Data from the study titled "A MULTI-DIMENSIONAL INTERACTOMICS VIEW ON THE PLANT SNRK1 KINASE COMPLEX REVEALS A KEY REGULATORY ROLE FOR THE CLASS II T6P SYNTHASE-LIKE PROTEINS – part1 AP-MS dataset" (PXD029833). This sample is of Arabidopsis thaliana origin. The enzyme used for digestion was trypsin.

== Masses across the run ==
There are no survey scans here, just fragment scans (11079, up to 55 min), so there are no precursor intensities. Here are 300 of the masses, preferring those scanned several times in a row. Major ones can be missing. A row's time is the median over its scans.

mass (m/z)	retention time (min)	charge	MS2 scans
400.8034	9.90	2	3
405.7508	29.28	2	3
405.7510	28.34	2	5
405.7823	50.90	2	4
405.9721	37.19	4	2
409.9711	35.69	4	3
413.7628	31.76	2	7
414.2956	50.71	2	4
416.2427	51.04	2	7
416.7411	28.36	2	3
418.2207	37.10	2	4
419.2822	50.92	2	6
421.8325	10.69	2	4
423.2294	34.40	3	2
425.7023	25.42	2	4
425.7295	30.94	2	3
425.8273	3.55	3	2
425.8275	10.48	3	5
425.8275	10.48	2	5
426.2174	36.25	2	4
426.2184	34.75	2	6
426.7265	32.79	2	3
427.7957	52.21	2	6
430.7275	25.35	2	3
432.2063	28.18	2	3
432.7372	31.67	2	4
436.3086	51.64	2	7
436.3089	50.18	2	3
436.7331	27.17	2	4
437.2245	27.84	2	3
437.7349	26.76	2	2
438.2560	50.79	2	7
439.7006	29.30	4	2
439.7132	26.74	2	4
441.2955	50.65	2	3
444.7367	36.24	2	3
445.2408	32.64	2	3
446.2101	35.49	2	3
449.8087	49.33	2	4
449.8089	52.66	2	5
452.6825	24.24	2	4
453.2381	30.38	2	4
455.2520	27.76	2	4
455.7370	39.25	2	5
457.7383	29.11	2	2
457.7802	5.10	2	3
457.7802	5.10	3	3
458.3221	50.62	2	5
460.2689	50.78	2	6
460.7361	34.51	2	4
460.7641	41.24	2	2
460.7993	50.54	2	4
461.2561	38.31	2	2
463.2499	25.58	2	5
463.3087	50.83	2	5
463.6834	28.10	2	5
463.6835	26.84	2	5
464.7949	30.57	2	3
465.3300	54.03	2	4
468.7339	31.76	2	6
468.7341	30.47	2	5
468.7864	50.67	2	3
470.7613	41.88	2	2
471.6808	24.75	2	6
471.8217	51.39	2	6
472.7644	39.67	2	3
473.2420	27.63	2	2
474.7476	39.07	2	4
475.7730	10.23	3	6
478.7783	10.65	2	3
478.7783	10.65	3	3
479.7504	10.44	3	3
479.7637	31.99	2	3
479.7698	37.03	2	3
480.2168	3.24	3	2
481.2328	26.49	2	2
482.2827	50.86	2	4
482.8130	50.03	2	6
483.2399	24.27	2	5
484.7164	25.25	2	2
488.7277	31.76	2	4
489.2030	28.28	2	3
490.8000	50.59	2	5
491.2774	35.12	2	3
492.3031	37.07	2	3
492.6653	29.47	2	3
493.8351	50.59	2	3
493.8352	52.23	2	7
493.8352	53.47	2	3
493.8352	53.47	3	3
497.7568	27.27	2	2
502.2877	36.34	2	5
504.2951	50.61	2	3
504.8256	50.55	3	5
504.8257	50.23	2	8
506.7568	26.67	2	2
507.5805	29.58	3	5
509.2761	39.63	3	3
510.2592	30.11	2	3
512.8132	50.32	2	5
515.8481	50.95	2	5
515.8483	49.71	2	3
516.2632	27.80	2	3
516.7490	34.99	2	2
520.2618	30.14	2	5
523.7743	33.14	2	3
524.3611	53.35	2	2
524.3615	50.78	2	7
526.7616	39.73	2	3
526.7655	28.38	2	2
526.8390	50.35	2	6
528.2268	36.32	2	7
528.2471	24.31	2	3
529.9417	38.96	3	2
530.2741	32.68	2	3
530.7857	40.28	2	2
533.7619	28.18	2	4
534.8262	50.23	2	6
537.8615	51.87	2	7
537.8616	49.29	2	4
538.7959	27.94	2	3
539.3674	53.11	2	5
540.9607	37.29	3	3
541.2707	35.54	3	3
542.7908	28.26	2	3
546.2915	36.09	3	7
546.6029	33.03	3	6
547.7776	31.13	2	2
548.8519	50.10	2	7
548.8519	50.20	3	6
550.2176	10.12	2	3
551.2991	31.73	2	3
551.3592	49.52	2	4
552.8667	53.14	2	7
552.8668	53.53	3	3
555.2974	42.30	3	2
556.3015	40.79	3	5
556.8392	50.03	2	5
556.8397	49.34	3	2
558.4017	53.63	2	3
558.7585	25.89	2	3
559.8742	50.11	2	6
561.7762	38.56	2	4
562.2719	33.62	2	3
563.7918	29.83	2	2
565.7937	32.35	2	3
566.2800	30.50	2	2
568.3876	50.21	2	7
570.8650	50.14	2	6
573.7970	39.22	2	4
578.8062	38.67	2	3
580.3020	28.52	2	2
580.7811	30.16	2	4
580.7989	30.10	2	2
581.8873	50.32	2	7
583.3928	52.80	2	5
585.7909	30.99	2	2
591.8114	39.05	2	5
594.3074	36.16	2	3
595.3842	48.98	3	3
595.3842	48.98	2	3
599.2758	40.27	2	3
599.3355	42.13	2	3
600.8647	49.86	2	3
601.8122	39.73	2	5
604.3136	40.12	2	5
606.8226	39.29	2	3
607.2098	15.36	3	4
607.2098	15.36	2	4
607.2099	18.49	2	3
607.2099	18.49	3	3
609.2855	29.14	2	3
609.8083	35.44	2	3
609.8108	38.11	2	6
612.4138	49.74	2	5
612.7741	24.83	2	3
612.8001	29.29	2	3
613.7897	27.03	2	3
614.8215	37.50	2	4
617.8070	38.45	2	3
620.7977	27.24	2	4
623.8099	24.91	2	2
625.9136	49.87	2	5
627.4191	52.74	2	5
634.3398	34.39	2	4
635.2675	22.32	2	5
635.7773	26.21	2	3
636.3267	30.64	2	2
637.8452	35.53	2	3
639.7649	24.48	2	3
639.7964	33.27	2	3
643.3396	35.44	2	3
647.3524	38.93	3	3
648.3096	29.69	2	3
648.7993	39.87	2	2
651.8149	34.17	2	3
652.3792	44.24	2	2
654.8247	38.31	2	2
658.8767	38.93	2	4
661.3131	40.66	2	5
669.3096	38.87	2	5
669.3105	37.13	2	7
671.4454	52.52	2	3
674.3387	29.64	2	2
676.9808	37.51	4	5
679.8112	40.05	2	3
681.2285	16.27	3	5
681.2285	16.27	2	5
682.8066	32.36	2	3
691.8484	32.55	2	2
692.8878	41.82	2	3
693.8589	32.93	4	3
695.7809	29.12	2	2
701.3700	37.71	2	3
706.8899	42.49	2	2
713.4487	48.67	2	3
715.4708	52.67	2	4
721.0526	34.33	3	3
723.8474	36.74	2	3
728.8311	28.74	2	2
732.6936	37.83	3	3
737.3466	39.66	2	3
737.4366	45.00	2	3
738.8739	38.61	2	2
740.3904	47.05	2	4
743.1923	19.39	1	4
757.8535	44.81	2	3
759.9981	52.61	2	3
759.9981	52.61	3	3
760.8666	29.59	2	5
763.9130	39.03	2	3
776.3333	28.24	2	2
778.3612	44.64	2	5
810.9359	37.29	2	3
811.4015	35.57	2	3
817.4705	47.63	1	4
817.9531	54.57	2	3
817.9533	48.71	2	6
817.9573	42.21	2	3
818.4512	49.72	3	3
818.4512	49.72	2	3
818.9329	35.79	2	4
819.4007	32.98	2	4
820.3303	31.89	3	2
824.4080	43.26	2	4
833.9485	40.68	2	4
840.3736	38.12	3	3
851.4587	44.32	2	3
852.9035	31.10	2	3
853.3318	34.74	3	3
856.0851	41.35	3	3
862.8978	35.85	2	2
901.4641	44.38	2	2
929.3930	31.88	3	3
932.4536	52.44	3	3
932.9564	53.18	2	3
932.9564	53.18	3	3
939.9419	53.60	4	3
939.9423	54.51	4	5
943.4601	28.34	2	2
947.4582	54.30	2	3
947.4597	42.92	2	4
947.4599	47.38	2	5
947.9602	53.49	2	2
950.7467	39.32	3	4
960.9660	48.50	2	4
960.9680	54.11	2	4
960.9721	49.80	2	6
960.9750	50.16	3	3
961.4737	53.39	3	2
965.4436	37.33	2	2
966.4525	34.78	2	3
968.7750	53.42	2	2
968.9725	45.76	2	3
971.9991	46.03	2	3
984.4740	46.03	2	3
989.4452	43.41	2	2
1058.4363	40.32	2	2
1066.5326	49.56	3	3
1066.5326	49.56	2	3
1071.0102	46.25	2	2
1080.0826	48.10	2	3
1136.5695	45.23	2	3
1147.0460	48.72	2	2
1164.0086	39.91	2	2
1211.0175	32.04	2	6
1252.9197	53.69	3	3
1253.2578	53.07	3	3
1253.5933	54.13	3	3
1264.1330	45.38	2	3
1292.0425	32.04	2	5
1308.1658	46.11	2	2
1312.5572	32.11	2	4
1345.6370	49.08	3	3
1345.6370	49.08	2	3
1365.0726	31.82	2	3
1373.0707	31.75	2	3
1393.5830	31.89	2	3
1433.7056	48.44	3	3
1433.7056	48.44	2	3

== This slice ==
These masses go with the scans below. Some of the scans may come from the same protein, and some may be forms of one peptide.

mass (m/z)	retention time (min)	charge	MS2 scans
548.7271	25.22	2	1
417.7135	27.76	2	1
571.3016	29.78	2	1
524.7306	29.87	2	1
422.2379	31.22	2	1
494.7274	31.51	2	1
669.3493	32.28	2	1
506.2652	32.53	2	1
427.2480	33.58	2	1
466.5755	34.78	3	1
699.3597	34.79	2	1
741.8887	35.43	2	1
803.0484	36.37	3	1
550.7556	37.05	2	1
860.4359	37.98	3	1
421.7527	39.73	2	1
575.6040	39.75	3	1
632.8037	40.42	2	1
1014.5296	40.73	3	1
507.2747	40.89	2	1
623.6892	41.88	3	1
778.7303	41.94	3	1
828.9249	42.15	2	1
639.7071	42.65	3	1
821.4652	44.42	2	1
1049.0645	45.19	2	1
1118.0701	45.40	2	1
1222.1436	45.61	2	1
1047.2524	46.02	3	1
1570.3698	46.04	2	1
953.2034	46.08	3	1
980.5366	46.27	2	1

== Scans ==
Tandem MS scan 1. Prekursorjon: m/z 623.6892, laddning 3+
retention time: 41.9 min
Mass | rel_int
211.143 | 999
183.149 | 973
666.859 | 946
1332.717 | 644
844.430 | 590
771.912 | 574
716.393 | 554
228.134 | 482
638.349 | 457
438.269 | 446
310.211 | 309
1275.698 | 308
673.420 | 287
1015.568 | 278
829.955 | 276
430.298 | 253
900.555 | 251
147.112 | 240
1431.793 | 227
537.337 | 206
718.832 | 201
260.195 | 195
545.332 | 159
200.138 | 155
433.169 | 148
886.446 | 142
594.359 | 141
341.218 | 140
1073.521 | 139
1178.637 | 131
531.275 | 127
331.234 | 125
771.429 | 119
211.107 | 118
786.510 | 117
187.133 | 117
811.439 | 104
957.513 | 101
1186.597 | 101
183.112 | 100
Putative peptide: PLVQVGPYDNLKDVALK (0.99)
Source protein: Sucrose nonfermenting 4-like protein (SNF4, Q944A6)
Labelled peaks:
211.143  b(2)
183.149  a(2)
666.859  y(12)++
1332.717  y(12)
771.912  y(14)-NH3++
716.393  y(13)++
228.134  internal-VQ
638.349  y(11)++
438.269  b(4)
310.211  b(3)
1275.698  y(11)
673.420  y(6)
1015.568  y(9)
829.955  y(15)++
430.298  y(4)
900.555  y(8)
147.112  y(1)
1431.793  y(13)
537.337  b(5)
260.195  y(2)
545.332  y(5)
200.138  internal-VQ-CO
433.169  internal-GPYD
594.359  b(6)
341.218  internal-LVQ
1178.637  y(10)
331.234  y(3)
786.510  y(7)

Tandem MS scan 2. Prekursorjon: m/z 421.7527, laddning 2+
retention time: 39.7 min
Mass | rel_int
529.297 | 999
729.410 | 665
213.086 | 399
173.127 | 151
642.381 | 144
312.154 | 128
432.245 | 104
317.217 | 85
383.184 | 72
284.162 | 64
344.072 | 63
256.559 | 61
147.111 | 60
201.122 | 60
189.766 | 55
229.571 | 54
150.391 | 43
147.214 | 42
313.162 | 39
Putative peptide: ISLPDVAK (0.99)
Source protein: 26S proteasome non-ATPase regulatory subunit 3 homolog A (RPN3A, Q9LNU4)
Labelled peaks:
529.297  y(5)
729.410  y(7)
213.086  internal-PD
173.127  a(2)
642.381  y(6)
312.154  internal-PDV
432.245  y(4)
317.217  y(3)
147.111  y(1)
201.122  b(2)

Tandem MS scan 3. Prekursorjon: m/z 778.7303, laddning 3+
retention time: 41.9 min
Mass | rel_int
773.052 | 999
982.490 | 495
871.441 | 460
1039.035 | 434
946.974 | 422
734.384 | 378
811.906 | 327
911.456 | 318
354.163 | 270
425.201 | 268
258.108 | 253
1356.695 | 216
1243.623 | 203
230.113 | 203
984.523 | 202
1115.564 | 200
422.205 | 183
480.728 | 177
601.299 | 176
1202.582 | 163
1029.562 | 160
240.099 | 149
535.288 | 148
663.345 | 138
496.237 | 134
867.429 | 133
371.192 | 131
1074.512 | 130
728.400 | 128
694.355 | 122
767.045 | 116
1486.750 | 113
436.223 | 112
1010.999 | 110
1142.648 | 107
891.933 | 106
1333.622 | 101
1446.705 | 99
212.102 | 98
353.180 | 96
Putative peptide: QELAAAQHEIQMLHAQIGSMK (0.99)
Source protein: Protein FLX-like 2 (FLXL2, Q84TD8)
Labelled peaks:
773.052  prec-NH3+++
982.490  y(18)++
871.441  y(8)
1039.035  y(19)++
946.974  y(17)++
734.384  y(7)
811.906  y(14)++
911.456  y(16)++
354.163  b(3)-NH3
425.201  b(4)-NH3
258.108  b(2)
1356.695  y(12)
1243.623  y(11)
230.113  a(2)
984.523  y(9)
1115.564  y(10)
422.205  y(4)
480.728  b(9)-H2O++
601.299  b(11)-H2O++
1202.582  b(11)-NH3
240.099  b(2)-H2O
535.288  y(5)
663.345  y(6)
496.237  b(5)-NH3
867.429  y(15)-NH3++
371.192  b(3)
1074.512  b(10)-NH3
694.355  b(7)-H2O
436.223  y(8)++
891.933  b(16)-NH3++
1333.622  b(12)-NH3
1446.705  b(13)-NH3
353.180  b(3)-H2O

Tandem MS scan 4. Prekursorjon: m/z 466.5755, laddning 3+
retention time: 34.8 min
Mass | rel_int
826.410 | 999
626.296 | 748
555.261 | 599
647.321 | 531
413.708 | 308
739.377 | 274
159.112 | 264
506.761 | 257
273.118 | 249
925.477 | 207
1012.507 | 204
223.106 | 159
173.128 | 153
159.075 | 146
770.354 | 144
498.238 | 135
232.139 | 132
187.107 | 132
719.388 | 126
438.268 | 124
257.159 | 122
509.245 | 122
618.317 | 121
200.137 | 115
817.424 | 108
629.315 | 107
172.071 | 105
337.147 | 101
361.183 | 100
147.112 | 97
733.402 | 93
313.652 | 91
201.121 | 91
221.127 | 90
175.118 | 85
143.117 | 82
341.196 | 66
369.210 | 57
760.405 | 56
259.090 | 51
Putative peptide: TGNLSVSLAGHEGR (0.99)
Source protein: AT-hook motif nuclear-localized protein 13 (AHL13, Q940I0)
Labelled peaks:
826.410  y(8)
626.296  y(6)
555.261  y(5)
413.708  y(8)++
739.377  y(7)
159.112  internal-SV-CO
506.761  y(10)++
273.118  b(3)
925.477  y(9)
1012.507  y(10)
173.128  internal-LS-CO
159.075  b(2)
498.238  y(4)
232.139  y(2)
187.107  internal-SV
172.071  internal-GN
361.183  y(3)
313.652  y(6)++
201.121  internal-LS
175.118  y(1)

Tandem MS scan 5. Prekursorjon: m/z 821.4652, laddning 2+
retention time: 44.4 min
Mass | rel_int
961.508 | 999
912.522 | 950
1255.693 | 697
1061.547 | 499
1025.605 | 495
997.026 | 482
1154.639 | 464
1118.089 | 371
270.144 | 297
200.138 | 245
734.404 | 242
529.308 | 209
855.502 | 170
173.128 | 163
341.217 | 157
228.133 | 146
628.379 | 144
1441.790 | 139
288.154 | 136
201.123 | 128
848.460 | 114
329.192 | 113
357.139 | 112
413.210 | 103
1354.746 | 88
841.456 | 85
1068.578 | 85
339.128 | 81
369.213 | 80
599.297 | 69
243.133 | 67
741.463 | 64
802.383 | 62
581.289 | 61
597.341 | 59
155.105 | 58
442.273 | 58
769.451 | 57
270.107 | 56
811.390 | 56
Putative peptide: SLSVTEIGNLVSLGPR (0.99)
Source protein: Single-stranded DNA-binding protein WHY3, chloroplastic (WHY3, Q66GR6)
Labelled peaks:
912.522  y(9)
1255.693  y(12)
1025.605  y(10)
1154.639  y(11)
270.144  b(3)-H2O
200.138  internal-NL-CO
529.308  y(5)
855.502  y(8)
173.128  a(2)
228.133  internal-NL
628.379  y(6)
1441.790  y(14)
288.154  b(3)
201.123  b(2)
329.192  y(3)
1354.746  y(13)
369.213  b(4)-H2O
599.297  b(6)-H2O
243.133  internal-EI
741.463  y(7)
442.273  y(4)

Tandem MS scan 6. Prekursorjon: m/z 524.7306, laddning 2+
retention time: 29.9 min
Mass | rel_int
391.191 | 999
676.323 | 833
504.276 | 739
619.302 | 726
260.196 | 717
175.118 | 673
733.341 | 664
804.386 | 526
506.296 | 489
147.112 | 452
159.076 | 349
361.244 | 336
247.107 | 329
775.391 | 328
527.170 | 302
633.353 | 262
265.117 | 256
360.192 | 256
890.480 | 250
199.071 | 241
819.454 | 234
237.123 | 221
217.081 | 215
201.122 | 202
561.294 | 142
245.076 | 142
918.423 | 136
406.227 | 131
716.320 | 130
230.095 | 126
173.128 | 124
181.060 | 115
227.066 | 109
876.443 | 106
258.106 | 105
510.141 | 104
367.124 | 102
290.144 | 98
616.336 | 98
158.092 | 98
Putative peptide: EDANDITDR (0.99)
Source protein: DNA-directed RNA polymerase I subunit 1 (NRPA1, Q9SVY0)
Labelled peaks:
391.191  y(3)
504.276  y(4)
619.302  y(5)
175.118  y(1)
733.341  y(6)
804.386  y(7)
527.170  b(5)-H2O
217.081  a(2)
245.076  b(2)
716.320  y(6)-NH3
227.066  b(2)-H2O
290.144  y(2)
158.092  y(1)-NH3

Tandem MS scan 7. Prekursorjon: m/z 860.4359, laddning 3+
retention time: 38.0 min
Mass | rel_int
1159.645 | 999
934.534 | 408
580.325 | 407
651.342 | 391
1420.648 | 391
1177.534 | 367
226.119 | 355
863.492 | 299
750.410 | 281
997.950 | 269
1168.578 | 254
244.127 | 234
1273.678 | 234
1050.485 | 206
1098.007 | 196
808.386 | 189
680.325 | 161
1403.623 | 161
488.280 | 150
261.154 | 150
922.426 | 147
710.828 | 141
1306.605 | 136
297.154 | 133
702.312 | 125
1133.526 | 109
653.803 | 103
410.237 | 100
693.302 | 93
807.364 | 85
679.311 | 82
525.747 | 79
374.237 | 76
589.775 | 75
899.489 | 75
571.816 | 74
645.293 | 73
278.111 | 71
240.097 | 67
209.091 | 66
Putative peptide: KDPPNQQNQQQNPQALVYNINK (0.99)
Source protein: VQ domain-containing protein (At5g46780, A0A178UU33)
Labelled peaks:
1159.645  y(10)
934.534  y(8)
580.325  y(10)++
651.342  y(5)
1420.648  b(12)
226.119  b(2)-H2O
863.492  y(7)
750.410  y(6)
1168.578  y(20)++
244.127  b(2)
1273.678  y(11)
1050.485  b(9)
808.386  b(7)
680.325  b(6)
1403.623  b(12)-NH3
488.280  y(4)
261.154  y(2)
922.426  b(8)
710.828  b(12)++
1306.605  b(11)
297.154  internal-PQA
702.312  b(12)-NH3++
653.803  b(11)++
410.237  internal-PQAL
679.311  internal-PPNQQN
525.747  b(9)++
374.237  y(3)
589.775  b(10)++
571.816  y(10)-NH3++
645.293  b(11)-NH3++
278.111  internal-YN

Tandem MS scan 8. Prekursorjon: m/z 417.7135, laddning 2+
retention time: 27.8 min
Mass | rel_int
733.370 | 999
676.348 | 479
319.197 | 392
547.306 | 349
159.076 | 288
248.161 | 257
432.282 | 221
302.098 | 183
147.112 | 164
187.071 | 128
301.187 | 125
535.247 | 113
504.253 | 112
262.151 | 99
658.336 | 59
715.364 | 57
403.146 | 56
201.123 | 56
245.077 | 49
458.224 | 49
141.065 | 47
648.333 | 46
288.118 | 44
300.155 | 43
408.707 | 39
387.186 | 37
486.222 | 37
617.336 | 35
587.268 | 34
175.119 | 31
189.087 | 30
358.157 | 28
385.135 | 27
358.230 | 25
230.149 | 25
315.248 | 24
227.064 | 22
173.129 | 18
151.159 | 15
Putative peptide: TGEDIATK (0.99)
Source protein: AT-hook motif nuclear-localized protein 13 (AHL13, Q940I0)
Labelled peaks:
733.370  y(7)
676.348  y(6)
319.197  y(3)
547.306  y(5)
159.076  b(2)
248.161  y(2)
432.282  y(4)
302.098  internal-GED
147.112  y(1)
187.071  internal-GE
301.187  y(3)-H2O
658.336  y(6)-H2O
715.364  y(7)-H2O
403.146  b(4)
245.077  internal-ED
141.065  b(2)-H2O
288.118  b(3)
300.155  internal-DIA
408.707  prec-H2O++
587.268  b(6)
358.157  internal-EDI
385.135  b(4)-H2O
230.149  y(2)-H2O
227.064  internal-ED-H2O

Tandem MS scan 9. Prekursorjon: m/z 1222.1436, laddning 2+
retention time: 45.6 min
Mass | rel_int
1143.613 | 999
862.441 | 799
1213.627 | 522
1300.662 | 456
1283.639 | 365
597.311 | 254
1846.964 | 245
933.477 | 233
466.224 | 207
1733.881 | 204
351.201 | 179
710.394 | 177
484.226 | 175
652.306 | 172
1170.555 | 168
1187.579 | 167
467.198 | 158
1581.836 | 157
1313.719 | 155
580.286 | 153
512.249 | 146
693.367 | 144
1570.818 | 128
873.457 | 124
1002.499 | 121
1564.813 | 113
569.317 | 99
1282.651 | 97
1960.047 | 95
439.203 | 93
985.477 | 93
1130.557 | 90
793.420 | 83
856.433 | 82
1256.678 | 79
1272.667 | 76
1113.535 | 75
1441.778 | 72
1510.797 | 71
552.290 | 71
Putative peptide: QAFHILYEQGIPLAPLWDFGK (0.99)
Source protein: Sucrose nonfermenting 4-like protein (SNF4, Q944A6)
Labelled peaks:
1143.613  y(10)
862.441  y(7)
1213.627  prec-NH3++
1300.662  b(11)
1283.639  b(11)-NH3
597.311  b(5)
1846.964  y(16)
933.477  y(8)
466.224  y(4)
1733.881  y(15)
351.201  y(3)
710.394  b(6)
484.226  b(4)
652.306  y(5)
1170.555  b(10)-NH3
1187.579  b(10)
467.198  b(4)-NH3
1581.836  b(14)
1313.719  y(12)
580.286  b(5)-NH3
512.249  internal-PLWD
693.367  b(6)-NH3
1570.818  y(14)
873.457  b(7)
1002.499  b(8)
1564.813  b(14)-NH3
569.317  a(5)
1282.651  b(11)-H2O
1960.047  y(17)
985.477  b(8)-NH3
1130.557  b(9)
856.433  b(7)-NH3
1272.667  a(11)
1113.535  b(9)-NH3
1441.778  y(13)
1510.797  b(13)

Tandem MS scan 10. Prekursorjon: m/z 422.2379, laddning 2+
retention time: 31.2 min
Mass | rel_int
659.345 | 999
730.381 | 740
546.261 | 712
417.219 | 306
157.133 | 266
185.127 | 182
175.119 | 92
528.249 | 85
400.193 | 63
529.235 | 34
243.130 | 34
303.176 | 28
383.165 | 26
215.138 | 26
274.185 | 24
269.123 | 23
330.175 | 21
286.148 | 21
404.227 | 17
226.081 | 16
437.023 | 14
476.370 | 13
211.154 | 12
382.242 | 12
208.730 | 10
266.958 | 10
Putative peptide: LAIENQR (0.99)
Source protein: Protein FLX-like 2 (FLXL2, Q84TD8)
Labelled peaks:
659.345  y(5)
730.381  y(6)
546.261  y(4)
417.219  y(3)
157.133  a(2)
185.127  b(2)
175.119  y(1)
528.249  y(4)-H2O
400.193  y(3)-NH3
529.235  y(4)-NH3
303.176  y(2)
330.175  y(5)++
286.148  y(2)-NH3

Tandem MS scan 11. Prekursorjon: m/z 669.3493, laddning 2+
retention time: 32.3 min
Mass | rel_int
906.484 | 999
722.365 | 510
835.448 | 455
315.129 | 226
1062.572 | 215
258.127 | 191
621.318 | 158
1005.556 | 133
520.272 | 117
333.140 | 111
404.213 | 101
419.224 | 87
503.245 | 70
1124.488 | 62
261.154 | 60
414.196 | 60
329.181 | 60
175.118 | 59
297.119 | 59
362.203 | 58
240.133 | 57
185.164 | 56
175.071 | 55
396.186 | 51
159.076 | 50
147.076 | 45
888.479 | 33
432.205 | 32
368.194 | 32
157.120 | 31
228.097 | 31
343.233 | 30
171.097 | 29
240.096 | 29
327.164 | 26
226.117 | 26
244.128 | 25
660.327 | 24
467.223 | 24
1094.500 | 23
Putative peptide: SSTGVAITTTGTNK (0.99)
Source protein: Mitochondrial outer membrane protein porin 3 (VDAC3, Q9SMX3)
Labelled peaks:
906.484  y(9)
722.365  y(7)
835.448  y(8)
315.129  b(4)-H2O
1062.572  y(11)
621.318  y(6)
1005.556  y(10)
520.272  y(5)
333.140  b(4)
404.213  a(5)
419.224  y(4)
503.245  b(6)
261.154  y(2)
414.196  b(5)-H2O
329.181  internal-TGVA
362.203  y(3)
175.071  b(2)
159.076  internal-TG
147.076  a(2)
888.479  y(9)-H2O
432.205  b(5)
244.128  y(2)-NH3

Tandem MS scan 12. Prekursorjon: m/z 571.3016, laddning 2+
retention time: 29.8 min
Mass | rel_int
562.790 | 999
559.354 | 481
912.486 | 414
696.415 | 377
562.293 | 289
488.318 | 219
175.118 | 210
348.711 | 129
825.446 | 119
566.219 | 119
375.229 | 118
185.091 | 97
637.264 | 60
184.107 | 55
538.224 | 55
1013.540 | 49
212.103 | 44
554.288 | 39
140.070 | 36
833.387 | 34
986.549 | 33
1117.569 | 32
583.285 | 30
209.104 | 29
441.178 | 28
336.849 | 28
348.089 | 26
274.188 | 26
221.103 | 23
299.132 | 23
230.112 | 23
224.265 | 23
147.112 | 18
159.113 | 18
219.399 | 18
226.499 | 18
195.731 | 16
Putative peptide: QTSEHALTVR (0.99)
Source protein: Cleavage and polyadenylation specificity factor subunit 1 (CPSF160, Q9FGR0)
Labelled peaks:
562.790  prec-NH3++
559.354  y(5)
912.486  y(8)
696.415  y(6)
562.293  prec-H2O++
488.318  y(4)
175.118  y(1)
348.711  y(6)++
825.446  y(7)
566.219  b(5)-NH3
375.229  y(3)
637.264  b(6)-NH3
1013.540  y(9)
212.103  b(2)-H2O
209.104  internal-HA
274.188  y(2)
299.132  b(3)-H2O
230.112  b(2)

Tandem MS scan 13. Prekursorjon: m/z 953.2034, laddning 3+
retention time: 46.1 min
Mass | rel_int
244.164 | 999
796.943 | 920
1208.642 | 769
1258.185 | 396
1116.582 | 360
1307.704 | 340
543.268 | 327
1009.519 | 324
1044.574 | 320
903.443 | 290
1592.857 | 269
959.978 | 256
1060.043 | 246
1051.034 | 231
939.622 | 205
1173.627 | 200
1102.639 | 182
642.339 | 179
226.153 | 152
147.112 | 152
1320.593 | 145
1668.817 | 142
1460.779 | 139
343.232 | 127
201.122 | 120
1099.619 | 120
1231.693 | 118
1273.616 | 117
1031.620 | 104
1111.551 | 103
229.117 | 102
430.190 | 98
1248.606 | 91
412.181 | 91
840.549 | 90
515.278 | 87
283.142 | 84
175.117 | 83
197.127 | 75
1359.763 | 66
Putative peptide: DLSNLVKPEDIVESEHLVTLLAVVPK (0.99)
Source protein: V-type proton ATPase subunit C (VHA-C, Q9SDS7)
Labelled peaks:
244.164  y(2)
1208.642  b(22)++
1258.185  b(23)++
1116.582  b(20)++
1307.704  b(24)++
543.268  b(5)
1009.519  b(18)++
1044.574  y(19)++
903.443  b(16)++
959.978  b(17)++
1060.043  b(19)++
1051.034  b(19)-H2O++
939.622  y(9)
642.339  b(6)
226.153  y(2)-H2O
147.112  y(1)
1668.817  b(15)
343.232  y(3)
201.122  a(2)
1099.619  y(20)-H2O++
1111.551  b(10)
229.117  b(2)
430.190  b(4)
412.181  b(4)-H2O
840.549  y(8)
515.278  a(5)
197.127  internal-VP

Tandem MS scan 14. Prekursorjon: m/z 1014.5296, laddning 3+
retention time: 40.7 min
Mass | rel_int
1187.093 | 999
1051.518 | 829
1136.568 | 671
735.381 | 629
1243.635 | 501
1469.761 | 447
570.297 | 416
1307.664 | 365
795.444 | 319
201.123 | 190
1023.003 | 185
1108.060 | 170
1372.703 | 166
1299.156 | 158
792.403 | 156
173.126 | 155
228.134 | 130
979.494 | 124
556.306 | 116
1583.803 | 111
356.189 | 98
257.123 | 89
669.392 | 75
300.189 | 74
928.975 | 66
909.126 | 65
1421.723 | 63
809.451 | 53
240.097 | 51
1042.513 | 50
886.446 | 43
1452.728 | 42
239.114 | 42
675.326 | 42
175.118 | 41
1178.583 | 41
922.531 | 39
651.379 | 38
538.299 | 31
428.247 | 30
Putative peptide: SIVQQLTGLGSTSSVNPPQTNHPKPPNSR (0.99)
Source protein: VQ domain-containing protein (At5g46780, A0A178UU33)
Labelled peaks:
1187.093  y(23)++
1051.518  y(20)++
1136.568  y(22)++
735.381  y(13)++
1243.635  y(24)++
1469.761  y(13)
570.297  y(5)
1307.664  y(25)++
795.444  y(7)
201.123  b(2)
1023.003  y(19)++
1108.060  y(21)++
1372.703  y(12)
1299.156  y(25)-NH3++
792.403  y(14)++
173.126  a(2)
228.134  internal-VQ
979.494  y(18)++
556.306  b(5)
1583.803  y(14)
356.189  internal-VQQ
257.123  internal-QQ
669.392  b(6)
300.189  b(3)
928.975  y(17)++
809.451  b(8)-H2O
1042.513  y(20)-H2O++
1452.728  y(13)-NH3
175.118  y(1)
1178.583  y(23)-NH3++
922.531  b(9)-H2O
651.379  b(6)-H2O
538.299  b(5)-H2O
428.247  b(4)

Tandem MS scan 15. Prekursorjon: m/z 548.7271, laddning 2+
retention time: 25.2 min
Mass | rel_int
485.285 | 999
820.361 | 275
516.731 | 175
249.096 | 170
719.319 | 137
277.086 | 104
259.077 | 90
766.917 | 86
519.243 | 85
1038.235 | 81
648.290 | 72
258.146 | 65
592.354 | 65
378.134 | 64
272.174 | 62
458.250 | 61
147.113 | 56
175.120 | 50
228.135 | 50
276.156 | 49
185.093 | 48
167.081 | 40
Putative peptide: M(ox)ETAEENEK (0.99)
Source protein: Nucleolar protein 56 (At1g56110, A0A178WNA8)
Labelled peaks:
820.361  y(7)
516.731  prec-CH4SO++
719.319  y(6)
277.086  b(2)
259.077  b(2)-H2O
519.243  y(4)
648.290  y(5)
258.146  y(2)-H2O
378.134  b(3)
147.113  y(1)
276.156  y(2)

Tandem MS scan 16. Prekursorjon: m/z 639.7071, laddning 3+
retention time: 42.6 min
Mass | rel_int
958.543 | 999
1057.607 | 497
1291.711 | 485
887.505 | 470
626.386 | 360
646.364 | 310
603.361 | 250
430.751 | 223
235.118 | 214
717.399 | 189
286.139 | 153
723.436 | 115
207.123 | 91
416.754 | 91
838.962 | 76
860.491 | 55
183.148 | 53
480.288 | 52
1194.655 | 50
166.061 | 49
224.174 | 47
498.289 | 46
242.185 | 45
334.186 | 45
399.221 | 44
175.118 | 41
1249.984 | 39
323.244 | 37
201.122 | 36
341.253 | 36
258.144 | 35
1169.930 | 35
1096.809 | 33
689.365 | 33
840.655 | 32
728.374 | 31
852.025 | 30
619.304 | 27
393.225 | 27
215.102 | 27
Putative peptide: KLVDAVPHVAGLNPLAFR (0.99)
Source protein: Cleavage and polyadenylation specificity factor subunit 1 (CPSF160, Q9FGR0)
Labelled peaks:
958.543  y(9)
1057.607  y(10)
1291.711  y(12)
887.505  y(8)
626.386  b(6)
646.364  y(12)++
603.361  y(5)
430.751  b(8)++
235.118  internal-PH
717.399  y(6)
286.139  internal-VDA
723.436  b(7)
207.123  internal-PH-CO
860.491  b(8)
480.288  b(9)++
1194.655  y(11)
224.174  b(2)-H2O
242.185  b(2)
334.186  internal-VPH
399.221  internal-LVDA
175.118  y(1)
323.244  b(3)-H2O
341.253  b(3)
393.225  y(3)
215.102  internal-VD

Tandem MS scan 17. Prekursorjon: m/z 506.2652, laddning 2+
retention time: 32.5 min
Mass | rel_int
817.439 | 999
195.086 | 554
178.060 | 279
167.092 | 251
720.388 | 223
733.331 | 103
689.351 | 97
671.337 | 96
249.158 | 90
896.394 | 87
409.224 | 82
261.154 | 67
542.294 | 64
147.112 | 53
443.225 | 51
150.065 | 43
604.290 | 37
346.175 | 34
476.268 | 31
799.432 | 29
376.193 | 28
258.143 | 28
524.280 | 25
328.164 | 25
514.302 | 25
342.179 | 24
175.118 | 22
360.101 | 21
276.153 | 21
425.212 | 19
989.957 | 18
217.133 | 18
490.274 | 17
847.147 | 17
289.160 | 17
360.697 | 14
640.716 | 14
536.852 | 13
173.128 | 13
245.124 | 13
Putative peptide: GHPPFTVEK (0.98)
Source protein: DNA-directed RNA polymerase I subunit 1 (NRPA1, Q9SVY0)
Labelled peaks:
817.439  y(7)
195.086  b(2)
167.092  a(2)
720.388  y(6)
671.337  internal-PPFTVE
409.224  y(7)++
542.294  internal-PPFTV
147.112  y(1)
443.225  internal-PPFT
346.175  internal-PFT
476.268  y(4)
799.432  y(7)-H2O
258.143  y(2)-H2O
328.164  internal-PFT-H2O
342.179  internal-PPF
276.153  y(2)
217.133  internal-PF-CO
360.697  y(6)++
245.124  internal-PF

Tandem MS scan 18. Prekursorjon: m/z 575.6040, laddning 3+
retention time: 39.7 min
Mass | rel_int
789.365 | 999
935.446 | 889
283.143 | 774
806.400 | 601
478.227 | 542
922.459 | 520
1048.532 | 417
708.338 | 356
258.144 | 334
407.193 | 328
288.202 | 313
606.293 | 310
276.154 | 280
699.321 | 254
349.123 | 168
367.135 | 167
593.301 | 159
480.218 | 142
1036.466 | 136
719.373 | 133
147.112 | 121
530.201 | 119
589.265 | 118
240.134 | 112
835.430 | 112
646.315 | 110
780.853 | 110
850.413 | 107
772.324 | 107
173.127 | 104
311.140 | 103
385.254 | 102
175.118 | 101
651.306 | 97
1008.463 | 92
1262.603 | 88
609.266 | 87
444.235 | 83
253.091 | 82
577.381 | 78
Putative peptide: FYNDHLESLQAMEK (0.99)
Source protein: Protein FLX-like 2 (FLXL2, Q84TD8)
Labelled peaks:
789.365  y(13)++
935.446  y(8)
283.143  a(2)
806.400  y(7)
478.227  y(4)
1048.532  y(9)
258.144  y(2)-H2O
407.193  y(3)
606.293  y(5)
276.154  y(2)
699.321  y(12)-NH3++
367.135  internal-NDH
593.301  y(10)++
480.218  internal-NDHL
719.373  y(6)
147.112  y(1)
530.201  internal-YNDH
589.265  y(5)-NH3
780.853  b(13)-H2O++
311.140  b(2)
253.091  internal-DH

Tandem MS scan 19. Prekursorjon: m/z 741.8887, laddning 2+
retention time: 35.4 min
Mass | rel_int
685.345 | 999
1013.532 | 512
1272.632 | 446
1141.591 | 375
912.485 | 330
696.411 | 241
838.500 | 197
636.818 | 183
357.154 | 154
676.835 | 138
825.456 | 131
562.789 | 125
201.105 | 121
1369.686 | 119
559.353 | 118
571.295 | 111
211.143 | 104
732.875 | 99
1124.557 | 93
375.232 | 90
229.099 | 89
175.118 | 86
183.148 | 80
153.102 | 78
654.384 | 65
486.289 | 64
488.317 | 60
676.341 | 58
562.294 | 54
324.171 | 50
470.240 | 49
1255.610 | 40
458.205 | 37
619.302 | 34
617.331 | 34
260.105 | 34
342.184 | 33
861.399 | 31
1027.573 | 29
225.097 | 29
Relative to scan 12, the neutral mass is about 341.17 Da heavier. Recurring here: scan 12's y(1), y(3), y(4), y(5), y(6), y(7), y(8) and y(9).
Putative peptide: IPMQTSEHALTVR (0.99)
Source protein: Cleavage and polyadenylation specificity factor subunit 1 (CPSF160, Q9FGR0)
Labelled peaks:
685.345  y(12)++
1013.532  y(9)
1272.632  y(11)
1141.591  y(10)
912.485  y(8)
696.411  y(6)
636.818  y(11)++
676.835  y(12)-NH3++
825.456  y(7)
562.789  y(10)-NH3++
201.105  internal-PM-CO
1369.686  y(12)
559.353  y(5)
211.143  b(2)
732.875  prec-H2O++
1124.557  y(10)-NH3
375.232  y(3)
229.099  internal-PM
175.118  y(1)
183.148  a(2)
488.317  y(4)
676.341  y(12)-H2O++
562.294  y(10)-H2O++
324.171  b(3)-H2O
470.240  b(4)
1255.610  y(11)-NH3
458.205  internal-PMQT
260.105  internal-MQ
342.184  b(3)

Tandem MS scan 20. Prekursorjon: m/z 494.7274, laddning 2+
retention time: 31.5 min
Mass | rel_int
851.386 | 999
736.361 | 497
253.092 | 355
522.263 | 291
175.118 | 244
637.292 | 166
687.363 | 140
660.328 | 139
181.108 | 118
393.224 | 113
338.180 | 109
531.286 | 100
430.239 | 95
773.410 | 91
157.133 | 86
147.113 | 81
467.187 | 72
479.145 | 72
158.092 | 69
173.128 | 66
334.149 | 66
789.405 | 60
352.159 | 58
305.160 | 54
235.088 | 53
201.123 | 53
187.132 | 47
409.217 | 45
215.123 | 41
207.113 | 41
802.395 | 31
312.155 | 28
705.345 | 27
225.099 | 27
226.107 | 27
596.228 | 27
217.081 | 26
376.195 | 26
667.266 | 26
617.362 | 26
Putative peptide: HDVDEAFR (0.99)
Source protein: DNA replication licensing factor MCM4 (MCM4, Q0WVF5)
Labelled peaks:
851.386  y(7)
736.361  y(6)
253.092  b(2)
522.263  y(4)
175.118  y(1)
637.292  y(5)
393.224  y(3)
467.187  b(4)
158.092  y(1)-NH3
334.149  b(3)-H2O
352.159  b(3)
305.160  y(2)-NH3
225.099  a(2)
596.228  b(5)
376.195  y(3)-NH3
667.266  b(6)

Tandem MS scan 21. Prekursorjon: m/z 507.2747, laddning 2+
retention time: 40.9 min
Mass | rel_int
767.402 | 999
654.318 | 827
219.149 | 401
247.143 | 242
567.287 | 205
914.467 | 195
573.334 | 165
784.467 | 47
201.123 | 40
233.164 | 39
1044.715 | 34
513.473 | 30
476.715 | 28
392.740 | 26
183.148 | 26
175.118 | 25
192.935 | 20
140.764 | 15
Putative peptide: VFLSGSFTR (0.99)
Source protein: Sucrose nonfermenting 4-like protein (SNF4, Q944A6)
Labelled peaks:
767.402  y(7)
654.318  y(6)
219.149  a(2)
247.143  b(2)
567.287  y(5)
914.467  y(8)
201.123  internal-LS
175.118  y(1)

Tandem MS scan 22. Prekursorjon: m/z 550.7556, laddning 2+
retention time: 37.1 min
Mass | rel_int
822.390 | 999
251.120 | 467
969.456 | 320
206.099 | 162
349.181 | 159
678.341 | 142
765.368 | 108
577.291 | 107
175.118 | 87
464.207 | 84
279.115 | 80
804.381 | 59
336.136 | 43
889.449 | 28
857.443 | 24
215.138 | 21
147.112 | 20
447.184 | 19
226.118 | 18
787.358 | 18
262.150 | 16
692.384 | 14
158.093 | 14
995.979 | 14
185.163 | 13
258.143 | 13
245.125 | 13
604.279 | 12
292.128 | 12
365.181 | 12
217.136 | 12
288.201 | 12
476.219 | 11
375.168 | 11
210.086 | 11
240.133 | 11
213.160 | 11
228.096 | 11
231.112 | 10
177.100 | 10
Putative peptide: MFGSTLDSSR (0.99)
Source protein: Sucrose nonfermenting 4-like protein (SNF4, Q944A6)
Labelled peaks:
822.390  y(8)
251.120  a(2)
969.456  y(9)
349.181  y(3)
678.341  y(6)
765.368  y(7)
577.291  y(5)
175.118  y(1)
464.207  y(4)
279.115  b(2)
804.381  y(8)-H2O
336.136  b(3)
215.138  internal-TL
447.184  y(4)-NH3
262.150  y(2)
158.093  y(1)-NH3
245.125  y(2)-NH3
292.128  internal-FGS

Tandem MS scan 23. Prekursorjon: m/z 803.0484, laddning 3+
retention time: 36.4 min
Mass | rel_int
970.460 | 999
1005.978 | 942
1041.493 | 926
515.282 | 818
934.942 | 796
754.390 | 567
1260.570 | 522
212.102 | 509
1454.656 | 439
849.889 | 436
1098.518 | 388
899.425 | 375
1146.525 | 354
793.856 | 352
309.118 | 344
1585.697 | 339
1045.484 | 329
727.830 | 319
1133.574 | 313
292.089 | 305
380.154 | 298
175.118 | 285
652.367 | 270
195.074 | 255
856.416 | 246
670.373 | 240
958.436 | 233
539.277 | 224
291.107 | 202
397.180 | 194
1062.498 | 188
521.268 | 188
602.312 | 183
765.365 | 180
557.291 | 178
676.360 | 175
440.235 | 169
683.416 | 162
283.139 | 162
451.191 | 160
Putative peptide: NPNAAAAVLMGHNTSTSQAMHQR (0.99)
Source protein: AT-hook motif nuclear-localized protein 13 (AHL13, Q940I0)
Labelled peaks:
970.460  y(18)++
1005.978  y(19)++
1041.493  y(20)++
934.942  y(17)++
1260.570  y(11)
212.102  b(2)
1454.656  y(13)
849.889  y(15)++
1098.518  y(21)++
899.425  y(16)++
1146.525  y(10)
309.118  b(3)-NH3
1585.697  y(14)
1045.484  y(9)
727.830  y(13)++
380.154  b(4)-NH3
175.118  y(1)
195.074  b(2)-NH3
397.180  b(4)
440.235  y(3)
283.139  internal-PNA
451.191  b(5)-NH3

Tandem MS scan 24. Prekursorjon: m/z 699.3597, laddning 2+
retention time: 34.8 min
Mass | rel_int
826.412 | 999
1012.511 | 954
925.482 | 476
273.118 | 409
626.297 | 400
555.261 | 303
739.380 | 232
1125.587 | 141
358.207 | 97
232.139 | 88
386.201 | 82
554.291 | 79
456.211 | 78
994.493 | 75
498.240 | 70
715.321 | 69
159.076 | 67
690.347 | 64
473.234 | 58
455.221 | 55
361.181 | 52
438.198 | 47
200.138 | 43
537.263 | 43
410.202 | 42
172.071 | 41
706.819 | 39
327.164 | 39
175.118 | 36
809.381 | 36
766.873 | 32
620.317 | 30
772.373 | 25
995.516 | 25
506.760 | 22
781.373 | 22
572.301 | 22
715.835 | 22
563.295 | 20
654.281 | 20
The same neutral mass as scan 4, in a different charge state and at about the same time. The peaks in common include that scan's y(4), y(5), y(6), y(7), y(8), y(9), y(10) and y(10)++.
Putative peptide: TGNLSVSLAGHEGR (0.99)
Source protein: AT-hook motif nuclear-localized protein 13 (AHL13, Q940I0)
Labelled peaks:
826.412  y(8)
1012.511  y(10)
925.482  y(9)
273.118  b(3)
626.297  y(6)
555.261  y(5)
739.380  y(7)
1125.587  y(11)
358.207  a(4)
232.139  y(2)
386.201  b(4)
554.291  b(6)-H2O
456.211  b(5)-NH3
994.493  y(10)-H2O
498.240  y(4)
159.076  b(2)
690.347  prec-H2O++
473.234  b(5)
455.221  b(5)-H2O
361.181  y(3)
172.071  internal-GN
175.118  y(1)
809.381  y(8)-NH3
620.317  y(12)++
506.760  y(10)++
572.301  b(6)

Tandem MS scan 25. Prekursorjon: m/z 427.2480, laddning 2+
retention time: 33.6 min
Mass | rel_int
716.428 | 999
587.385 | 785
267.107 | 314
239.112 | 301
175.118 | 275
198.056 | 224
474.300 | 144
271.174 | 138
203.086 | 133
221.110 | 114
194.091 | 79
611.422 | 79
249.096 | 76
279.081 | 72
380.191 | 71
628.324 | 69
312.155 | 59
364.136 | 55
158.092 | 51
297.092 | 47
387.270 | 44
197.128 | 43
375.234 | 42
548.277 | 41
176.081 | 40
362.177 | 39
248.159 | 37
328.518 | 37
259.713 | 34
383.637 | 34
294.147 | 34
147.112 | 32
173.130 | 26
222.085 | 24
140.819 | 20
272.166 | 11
Putative peptide: HELSVLR (0.99)
Source protein: Polyadenylate-binding protein-interacting protein 7 (CID7, O64843)
Labelled peaks:
716.428  y(6)
587.385  y(5)
267.107  b(2)
239.112  a(2)
175.118  y(1)
474.300  y(4)
271.174  y(2)-NH3
249.096  b(2)-H2O
380.191  b(3)
158.092  y(1)-NH3
387.270  y(3)
548.277  b(5)-H2O
362.177  b(3)-H2O

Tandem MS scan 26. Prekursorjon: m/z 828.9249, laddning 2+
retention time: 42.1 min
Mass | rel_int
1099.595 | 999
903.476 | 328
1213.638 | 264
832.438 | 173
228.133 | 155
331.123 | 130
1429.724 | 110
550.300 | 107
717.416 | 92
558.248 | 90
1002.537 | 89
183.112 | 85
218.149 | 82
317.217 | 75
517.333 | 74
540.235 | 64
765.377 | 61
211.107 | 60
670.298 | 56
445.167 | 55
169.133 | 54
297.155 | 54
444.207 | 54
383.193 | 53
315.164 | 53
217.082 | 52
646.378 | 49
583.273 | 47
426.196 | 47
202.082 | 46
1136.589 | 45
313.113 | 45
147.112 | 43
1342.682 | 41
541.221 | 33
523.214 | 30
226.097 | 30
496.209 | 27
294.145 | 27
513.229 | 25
Putative peptide: LNSENPVADAESIVAK (0.99)
Source protein: 26S proteasome non-ATPase regulatory subunit 3 homolog A (RPN3A, Q9LNU4)
Labelled peaks:
1099.595  y(11)
903.476  y(9)
1213.638  y(12)
832.438  y(8)
228.133  b(2)
331.123  internal-NSE
1429.724  y(14)
550.300  y(11)++
717.416  y(7)
558.248  b(5)
1002.537  y(10)
218.149  y(2)
317.217  y(3)
517.333  y(5)
540.235  b(5)-H2O
211.107  b(2)-NH3
445.167  internal-NSEN
297.155  b(3)-H2O
444.207  b(4)
383.193  internal-PVAD
315.164  b(3)
217.082  internal-SE
646.378  y(6)
583.273  internal-PVADAE
426.196  b(4)-H2O
202.082  internal-NS
313.113  internal-NSE-H2O
147.112  y(1)
1342.682  y(13)
541.221  b(5)-NH3

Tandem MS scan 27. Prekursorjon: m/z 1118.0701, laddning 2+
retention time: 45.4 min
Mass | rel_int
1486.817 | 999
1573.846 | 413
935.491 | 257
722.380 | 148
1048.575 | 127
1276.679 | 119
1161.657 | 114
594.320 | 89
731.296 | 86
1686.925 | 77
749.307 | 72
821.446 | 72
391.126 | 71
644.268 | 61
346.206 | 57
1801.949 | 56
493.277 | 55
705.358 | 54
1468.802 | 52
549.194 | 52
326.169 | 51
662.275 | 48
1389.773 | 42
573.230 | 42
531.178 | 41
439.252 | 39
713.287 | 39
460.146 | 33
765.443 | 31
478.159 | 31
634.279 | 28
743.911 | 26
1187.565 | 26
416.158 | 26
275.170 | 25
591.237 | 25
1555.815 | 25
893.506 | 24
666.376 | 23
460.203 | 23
Putative peptide: ASMGSDLSPLDLINVQTFAQK (0.99)
Source protein: Nucleolar protein 56 (At1g56110, A0A178WNA8)
Labelled peaks:
1486.817  y(13)
1573.846  y(14)
935.491  y(8)
722.380  y(6)
1048.575  y(9)
1276.679  y(11)
1161.657  y(10)
594.320  y(5)
731.296  b(8)-H2O
1686.925  y(15)
749.307  b(8)
821.446  y(7)
391.126  internal-MGSD
644.268  b(7)-H2O
346.206  y(3)
1801.949  y(16)
493.277  y(4)
705.358  y(6)-NH3
1468.802  y(13)-H2O
549.194  b(6)
326.169  internal-PLD
662.275  b(7)
1389.773  y(12)
531.178  b(6)-H2O
439.252  internal-PLDL
634.279  a(7)
743.911  y(13)++
1187.565  b(12)
416.158  b(5)-H2O
275.170  y(2)
666.376  internal-PLDLIN

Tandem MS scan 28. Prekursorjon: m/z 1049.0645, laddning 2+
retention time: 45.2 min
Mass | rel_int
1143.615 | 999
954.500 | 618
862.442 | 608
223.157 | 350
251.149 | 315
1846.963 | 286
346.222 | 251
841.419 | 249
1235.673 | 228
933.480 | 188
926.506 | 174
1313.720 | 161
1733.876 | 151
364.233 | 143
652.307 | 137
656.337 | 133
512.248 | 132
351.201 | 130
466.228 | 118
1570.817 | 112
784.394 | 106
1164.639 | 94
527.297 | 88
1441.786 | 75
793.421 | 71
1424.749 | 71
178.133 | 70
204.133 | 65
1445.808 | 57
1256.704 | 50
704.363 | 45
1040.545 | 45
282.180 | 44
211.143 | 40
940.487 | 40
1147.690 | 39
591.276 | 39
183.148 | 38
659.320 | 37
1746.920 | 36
Compared with scan 9, this peptide measures about 346.16 Da lighter. Shared peaks include scan 9's y(7), y(8), y(10), y(12), y(13), y(14), y(15) and y(16). Moved by the same mass: that scan's b(5) to 251.149 (b(2) here), b(6) to 364.233 (b(3) here), b(7) to 527.297 (b(4) here), b(8) to 656.337 (b(5) here), b(9) to 784.394 (b(6) here).
Putative peptide: HILYEQGIPLAPLWDFGK (0.99)
Source protein: Sucrose nonfermenting 4-like protein (SNF4, Q944A6)
Labelled peaks:
1143.615  y(10)
954.500  b(8)
862.442  y(7)
223.157  a(2)
251.149  b(2)
1846.963  y(16)
346.222  b(3)-H2O
841.419  b(7)
1235.673  b(11)
933.480  y(8)
926.506  a(8)
1313.720  y(12)
1733.876  y(15)
364.233  b(3)
652.307  y(5)
656.337  b(5)
512.248  internal-PLWD
351.201  y(3)
466.228  y(4)
1570.817  y(14)
784.394  b(6)
1164.639  b(10)
527.297  b(4)
1441.786  y(13)
1424.749  y(13)-NH3
204.133  y(2)
1445.808  b(13)
1256.704  y(11)
1040.545  prec-NH3++
282.180  internal-PLA
211.143  internal-IP
183.148  internal-IP-CO
659.320  internal-PLWDF
1746.920  b(15)

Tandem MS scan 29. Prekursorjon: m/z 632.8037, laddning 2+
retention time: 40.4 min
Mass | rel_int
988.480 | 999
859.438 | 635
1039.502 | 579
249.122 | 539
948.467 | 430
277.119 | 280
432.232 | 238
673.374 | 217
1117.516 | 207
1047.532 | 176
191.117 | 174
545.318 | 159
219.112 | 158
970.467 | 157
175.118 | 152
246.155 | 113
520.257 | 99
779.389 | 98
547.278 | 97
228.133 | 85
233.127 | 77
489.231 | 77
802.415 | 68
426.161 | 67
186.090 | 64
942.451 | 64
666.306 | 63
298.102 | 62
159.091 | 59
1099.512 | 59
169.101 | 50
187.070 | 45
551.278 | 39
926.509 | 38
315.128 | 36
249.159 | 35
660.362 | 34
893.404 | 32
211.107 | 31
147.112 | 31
Putative peptide: FEEGEQIWAR (0.99)
Source protein: Small ribosomal subunit protein mS79 (rPPR3b) (At3g13160, Q9LK57)
Labelled peaks:
988.480  y(8)
859.438  y(7)
249.122  a(2)
277.119  b(2)
432.232  y(3)
673.374  y(5)
1117.516  y(9)
545.318  y(4)
970.467  y(8)-H2O
175.118  y(1)
246.155  y(2)
802.415  y(6)
159.091  immonium W
1099.512  y(9)-H2O
187.070  internal-EG
315.128  internal-GEQ
Probably co-isolated: AFVSSNLSLGDR/2 at m/z 633.33, with b(2) 219.112, y(5) 547.278, y(6) 660.362, y(9) 948.467, y(10) 1047.532

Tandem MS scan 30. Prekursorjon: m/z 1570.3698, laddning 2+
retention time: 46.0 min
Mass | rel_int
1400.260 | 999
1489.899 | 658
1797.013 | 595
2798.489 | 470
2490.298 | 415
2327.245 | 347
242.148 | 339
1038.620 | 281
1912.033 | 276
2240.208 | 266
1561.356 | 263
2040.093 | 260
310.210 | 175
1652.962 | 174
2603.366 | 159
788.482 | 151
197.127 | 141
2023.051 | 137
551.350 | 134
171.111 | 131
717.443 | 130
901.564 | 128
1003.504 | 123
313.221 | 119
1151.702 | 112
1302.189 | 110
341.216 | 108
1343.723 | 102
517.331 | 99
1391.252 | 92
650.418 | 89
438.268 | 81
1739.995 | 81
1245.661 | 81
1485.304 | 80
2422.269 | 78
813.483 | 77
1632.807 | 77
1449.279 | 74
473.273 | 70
Putative peptide: VAAVPVIYSSLQDGSYPQLLHLASLSGILK (0.99)
Source protein: Sucrose nonfermenting 4-like protein (SNF4, Q944A6)
Labelled peaks:
1400.260  y(26)++
1489.899  y(14)
1797.013  y(17)
2490.298  y(23)
2327.245  y(22)
242.148  b(3)
1038.620  y(10)
1912.033  y(18)
2240.208  y(21)
1561.356  prec-H2O++
2040.093  y(19)
310.210  internal-PVI
1652.962  y(15)
2603.366  y(24)
788.482  y(8)
197.127  internal-VP
2023.051  y(19)-NH3
171.111  b(2)
717.443  y(7)
901.564  y(9)
313.221  a(4)
1151.702  y(11)
1302.189  y(24)++
341.216  b(4)
1343.723  b(13)
517.331  y(5)
1391.252  y(26)-H2O++
650.418  b(7)
438.268  b(5)
1739.995  y(16)
1245.661  y(23)++
1485.304  y(28)++
813.483  b(8)
1632.807  b(16)-H2O
473.273  internal-PVIY

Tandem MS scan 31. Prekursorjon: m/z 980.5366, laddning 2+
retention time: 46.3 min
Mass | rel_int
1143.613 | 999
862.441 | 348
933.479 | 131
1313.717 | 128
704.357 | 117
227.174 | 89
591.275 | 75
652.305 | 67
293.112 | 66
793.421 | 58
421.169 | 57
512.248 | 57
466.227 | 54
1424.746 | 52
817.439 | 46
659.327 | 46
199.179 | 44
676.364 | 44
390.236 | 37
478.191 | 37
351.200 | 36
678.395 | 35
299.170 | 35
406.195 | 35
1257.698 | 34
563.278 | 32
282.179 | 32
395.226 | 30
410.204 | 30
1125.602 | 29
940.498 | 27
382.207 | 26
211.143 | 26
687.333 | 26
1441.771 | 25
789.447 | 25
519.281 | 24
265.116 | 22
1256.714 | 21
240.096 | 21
Relative to scan 28, this peptide measures about 137.06 Da lighter. The peaks in common include that scan's y(3), y(4), y(5), y(7), y(8), y(10), y(12) and y(13). Shifted by that mass: scan 28's b(3) to 227.174 (b(2) here), b(4) to 390.236 (b(3) here), b(5) to 519.281 (b(4) here), b(7) to 704.357 (b(6) here), b(8) to 817.439 (b(7) here).
Putative peptide: ILYEQGIPLAPLWDFGK (0.99)
Source protein: Sucrose nonfermenting 4-like protein (SNF4, Q944A6)
Labelled peaks:
1143.613  y(10)
862.441  y(7)
933.479  y(8)
1313.717  y(12)
704.357  b(6)
227.174  b(2)
652.305  y(5)
293.112  internal-YE
421.169  internal-YEQ
512.248  internal-PLWD
466.227  y(4)
1424.746  y(13)-NH3
817.439  b(7)
199.179  a(2)
676.364  a(6)
390.236  b(3)
478.191  internal-YEQG
351.200  y(3)
678.395  internal-PLAPLW
299.170  internal-QGI
406.195  internal-LYE
282.179  internal-PLA
1125.602  y(10)-H2O
211.143  internal-IP
687.333  b(6)-NH3
1441.771  y(13)
789.447  a(7)
519.281  b(4)
265.116  internal-YE-CO

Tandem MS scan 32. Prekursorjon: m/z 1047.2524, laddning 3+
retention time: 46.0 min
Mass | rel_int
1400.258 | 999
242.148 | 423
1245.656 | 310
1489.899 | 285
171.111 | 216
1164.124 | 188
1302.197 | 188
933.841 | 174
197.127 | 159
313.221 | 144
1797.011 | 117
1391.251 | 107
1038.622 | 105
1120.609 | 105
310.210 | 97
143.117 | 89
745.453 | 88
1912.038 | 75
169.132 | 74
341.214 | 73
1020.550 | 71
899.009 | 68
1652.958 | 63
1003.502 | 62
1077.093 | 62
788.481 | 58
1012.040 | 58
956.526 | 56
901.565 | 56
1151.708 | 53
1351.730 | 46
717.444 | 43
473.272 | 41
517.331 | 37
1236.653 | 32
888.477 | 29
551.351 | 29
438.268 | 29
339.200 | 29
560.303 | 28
The same neutral mass as scan 30, at another charge and at about the same time. Recurring here: that scan's y(11), y(14), y(15), y(17), y(18), y(23)++, y(24)++ and y(26)++.
Putative peptide: VAAVPVIYSSLQDGSYPQLLHLASLSGILK (0.99)
Source protein: Sucrose nonfermenting 4-like protein (SNF4, Q944A6)
Labelled peaks:
1400.258  y(26)++
242.148  b(3)
1245.656  y(23)++
1489.899  y(14)
171.111  b(2)
1164.124  y(22)++
1302.197  y(24)++
197.127  internal-VP
313.221  a(4)
1797.011  y(17)
1391.251  y(26)-H2O++
1038.622  y(10)
1120.609  y(21)++
310.210  internal-PVI
143.117  a(2)
745.453  y(14)++
1912.038  y(18)
169.132  internal-VP-CO
341.214  b(4)
1020.550  y(19)++
899.009  y(17)++
1652.958  y(15)
1077.093  y(20)++
788.481  y(8)
1012.040  y(19)-NH3++
956.526  y(18)++
901.565  y(9)
1151.708  y(11)
1351.730  y(25)++
717.444  y(7)
473.272  internal-PVIY
517.331  y(5)
1236.653  y(23)-H2O++
438.268  b(5)
339.200  internal-PQL
560.303  internal-PVIYS

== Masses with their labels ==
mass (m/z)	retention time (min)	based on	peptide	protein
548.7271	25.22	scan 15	M(ox)ETAEENEK	Nucleolar protein 56 (A0A178WNA8)
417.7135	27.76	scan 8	TGEDIATK	AHL13
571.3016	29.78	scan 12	QTSEHALTVR	CPSF160
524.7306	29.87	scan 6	EDANDITDR	NRPA1
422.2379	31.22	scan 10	LAIENQR	FLXL2
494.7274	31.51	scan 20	HDVDEAFR	MCM4
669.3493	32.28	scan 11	SSTGVAITTTGTNK	VDAC3
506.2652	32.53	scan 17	GHPPFTVEK	NRPA1
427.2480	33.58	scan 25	HELSVLR	CID7
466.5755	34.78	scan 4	TGNLSVSLAGHEGR	AHL13
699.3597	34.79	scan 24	TGNLSVSLAGHEGR	AHL13
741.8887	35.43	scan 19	IPMQTSEHALTVR	CPSF160
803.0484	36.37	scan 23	NPNAAAAVLMGHNTSTSQAMHQR	AHL13
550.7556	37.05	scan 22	MFGSTLDSSR	SNF4
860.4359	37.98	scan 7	KDPPNQQNQQQNPQALVYNINK	VQ domain-containing protein (A0A178UU33)
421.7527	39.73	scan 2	ISLPDVAK	RPN3A
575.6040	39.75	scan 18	FYNDHLESLQAMEK	FLXL2
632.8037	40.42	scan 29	FEEGEQIWAR	At3g13160
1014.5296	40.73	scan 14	SIVQQLTGLGSTSSVNPPQTNHPKPPNSR	VQ domain-containing protein (A0A178UU33)
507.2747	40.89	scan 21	VFLSGSFTR	SNF4
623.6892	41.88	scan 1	PLVQVGPYDNLKDVALK	SNF4
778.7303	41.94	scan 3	QELAAAQHEIQMLHAQIGSMK	FLXL2
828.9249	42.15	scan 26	LNSENPVADAESIVAK	RPN3A
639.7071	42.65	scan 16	KLVDAVPHVAGLNPLAFR	CPSF160
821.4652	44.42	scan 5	SLSVTEIGNLVSLGPR	WHY3
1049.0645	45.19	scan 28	HILYEQGIPLAPLWDFGK	SNF4
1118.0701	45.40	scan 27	ASMGSDLSPLDLINVQTFAQK	Nucleolar protein 56 (A0A178WNA8)
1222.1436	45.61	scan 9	QAFHILYEQGIPLAPLWDFGK	SNF4
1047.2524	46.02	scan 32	VAAVPVIYSSLQDGSYPQLLHLASLSGILK	SNF4
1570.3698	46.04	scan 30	VAAVPVIYSSLQDGSYPQLLHLASLSGILK	SNF4
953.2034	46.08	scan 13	DLSNLVKPEDIVESEHLVTLLAVVPK	VHA-C
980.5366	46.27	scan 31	ILYEQGIPLAPLWDFGK	SNF4

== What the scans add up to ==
- Scans 1, 9, 21, 22, 28, 30, 31 and 32: 7 peptides of Sucrose nonfermenting 4-like protein (SNF4, Q944A6). These scans cover residues 1-10, 34-42, 183-203, 263-279 and 285-314 of its 487 residues.
- Scans 2 and 26: 2 peptides of 26S proteasome non-ATPase regulatory subunit 3 homolog A (RPN3A, Q9LNU4). These scans cover residues 370-377 and 381-396 of its 488 residues.
- Scans 3, 10 and 18: 3 peptides of Protein FLX-like 2 (FLXL2, Q84TD8). These scans cover residues 72-78, 88-108 and 204-217 of its 359 residues.
- Scans 4, 8, 23 and 24: 3 peptides of AT-hook motif nuclear-localized protein 13 (AHL13, Q940I0). These scans cover residues 48-70, 230-237 and 302-315 of its 439 residues.
- Scans 6 and 17: 2 peptides of DNA-directed RNA polymerase I subunit 1 (NRPA1, Q9SVY0). These scans cover residues 731-739 and 1222-1230 of its 1670 residues.
- Scans 7 and 14: 2 peptides of VQ domain-containing protein (At5g46780, A0A178UU33). These scans cover residues 32-53 and 58-86 of its 237 residues.
- Scans 12, 16 and 19: 3 peptides of Cleavage and polyadenylation specificity factor subunit 1 (CPSF160, Q9FGR0). These scans cover residues 1103-1115 and 1364-1381 of its 1442 residues.
- Scans 15 and 27: 2 peptides of Nucleolar protein 56 (At1g56110, A0A178WNA8). These scans cover residues 253-273 and 480-488 of its 522 residues.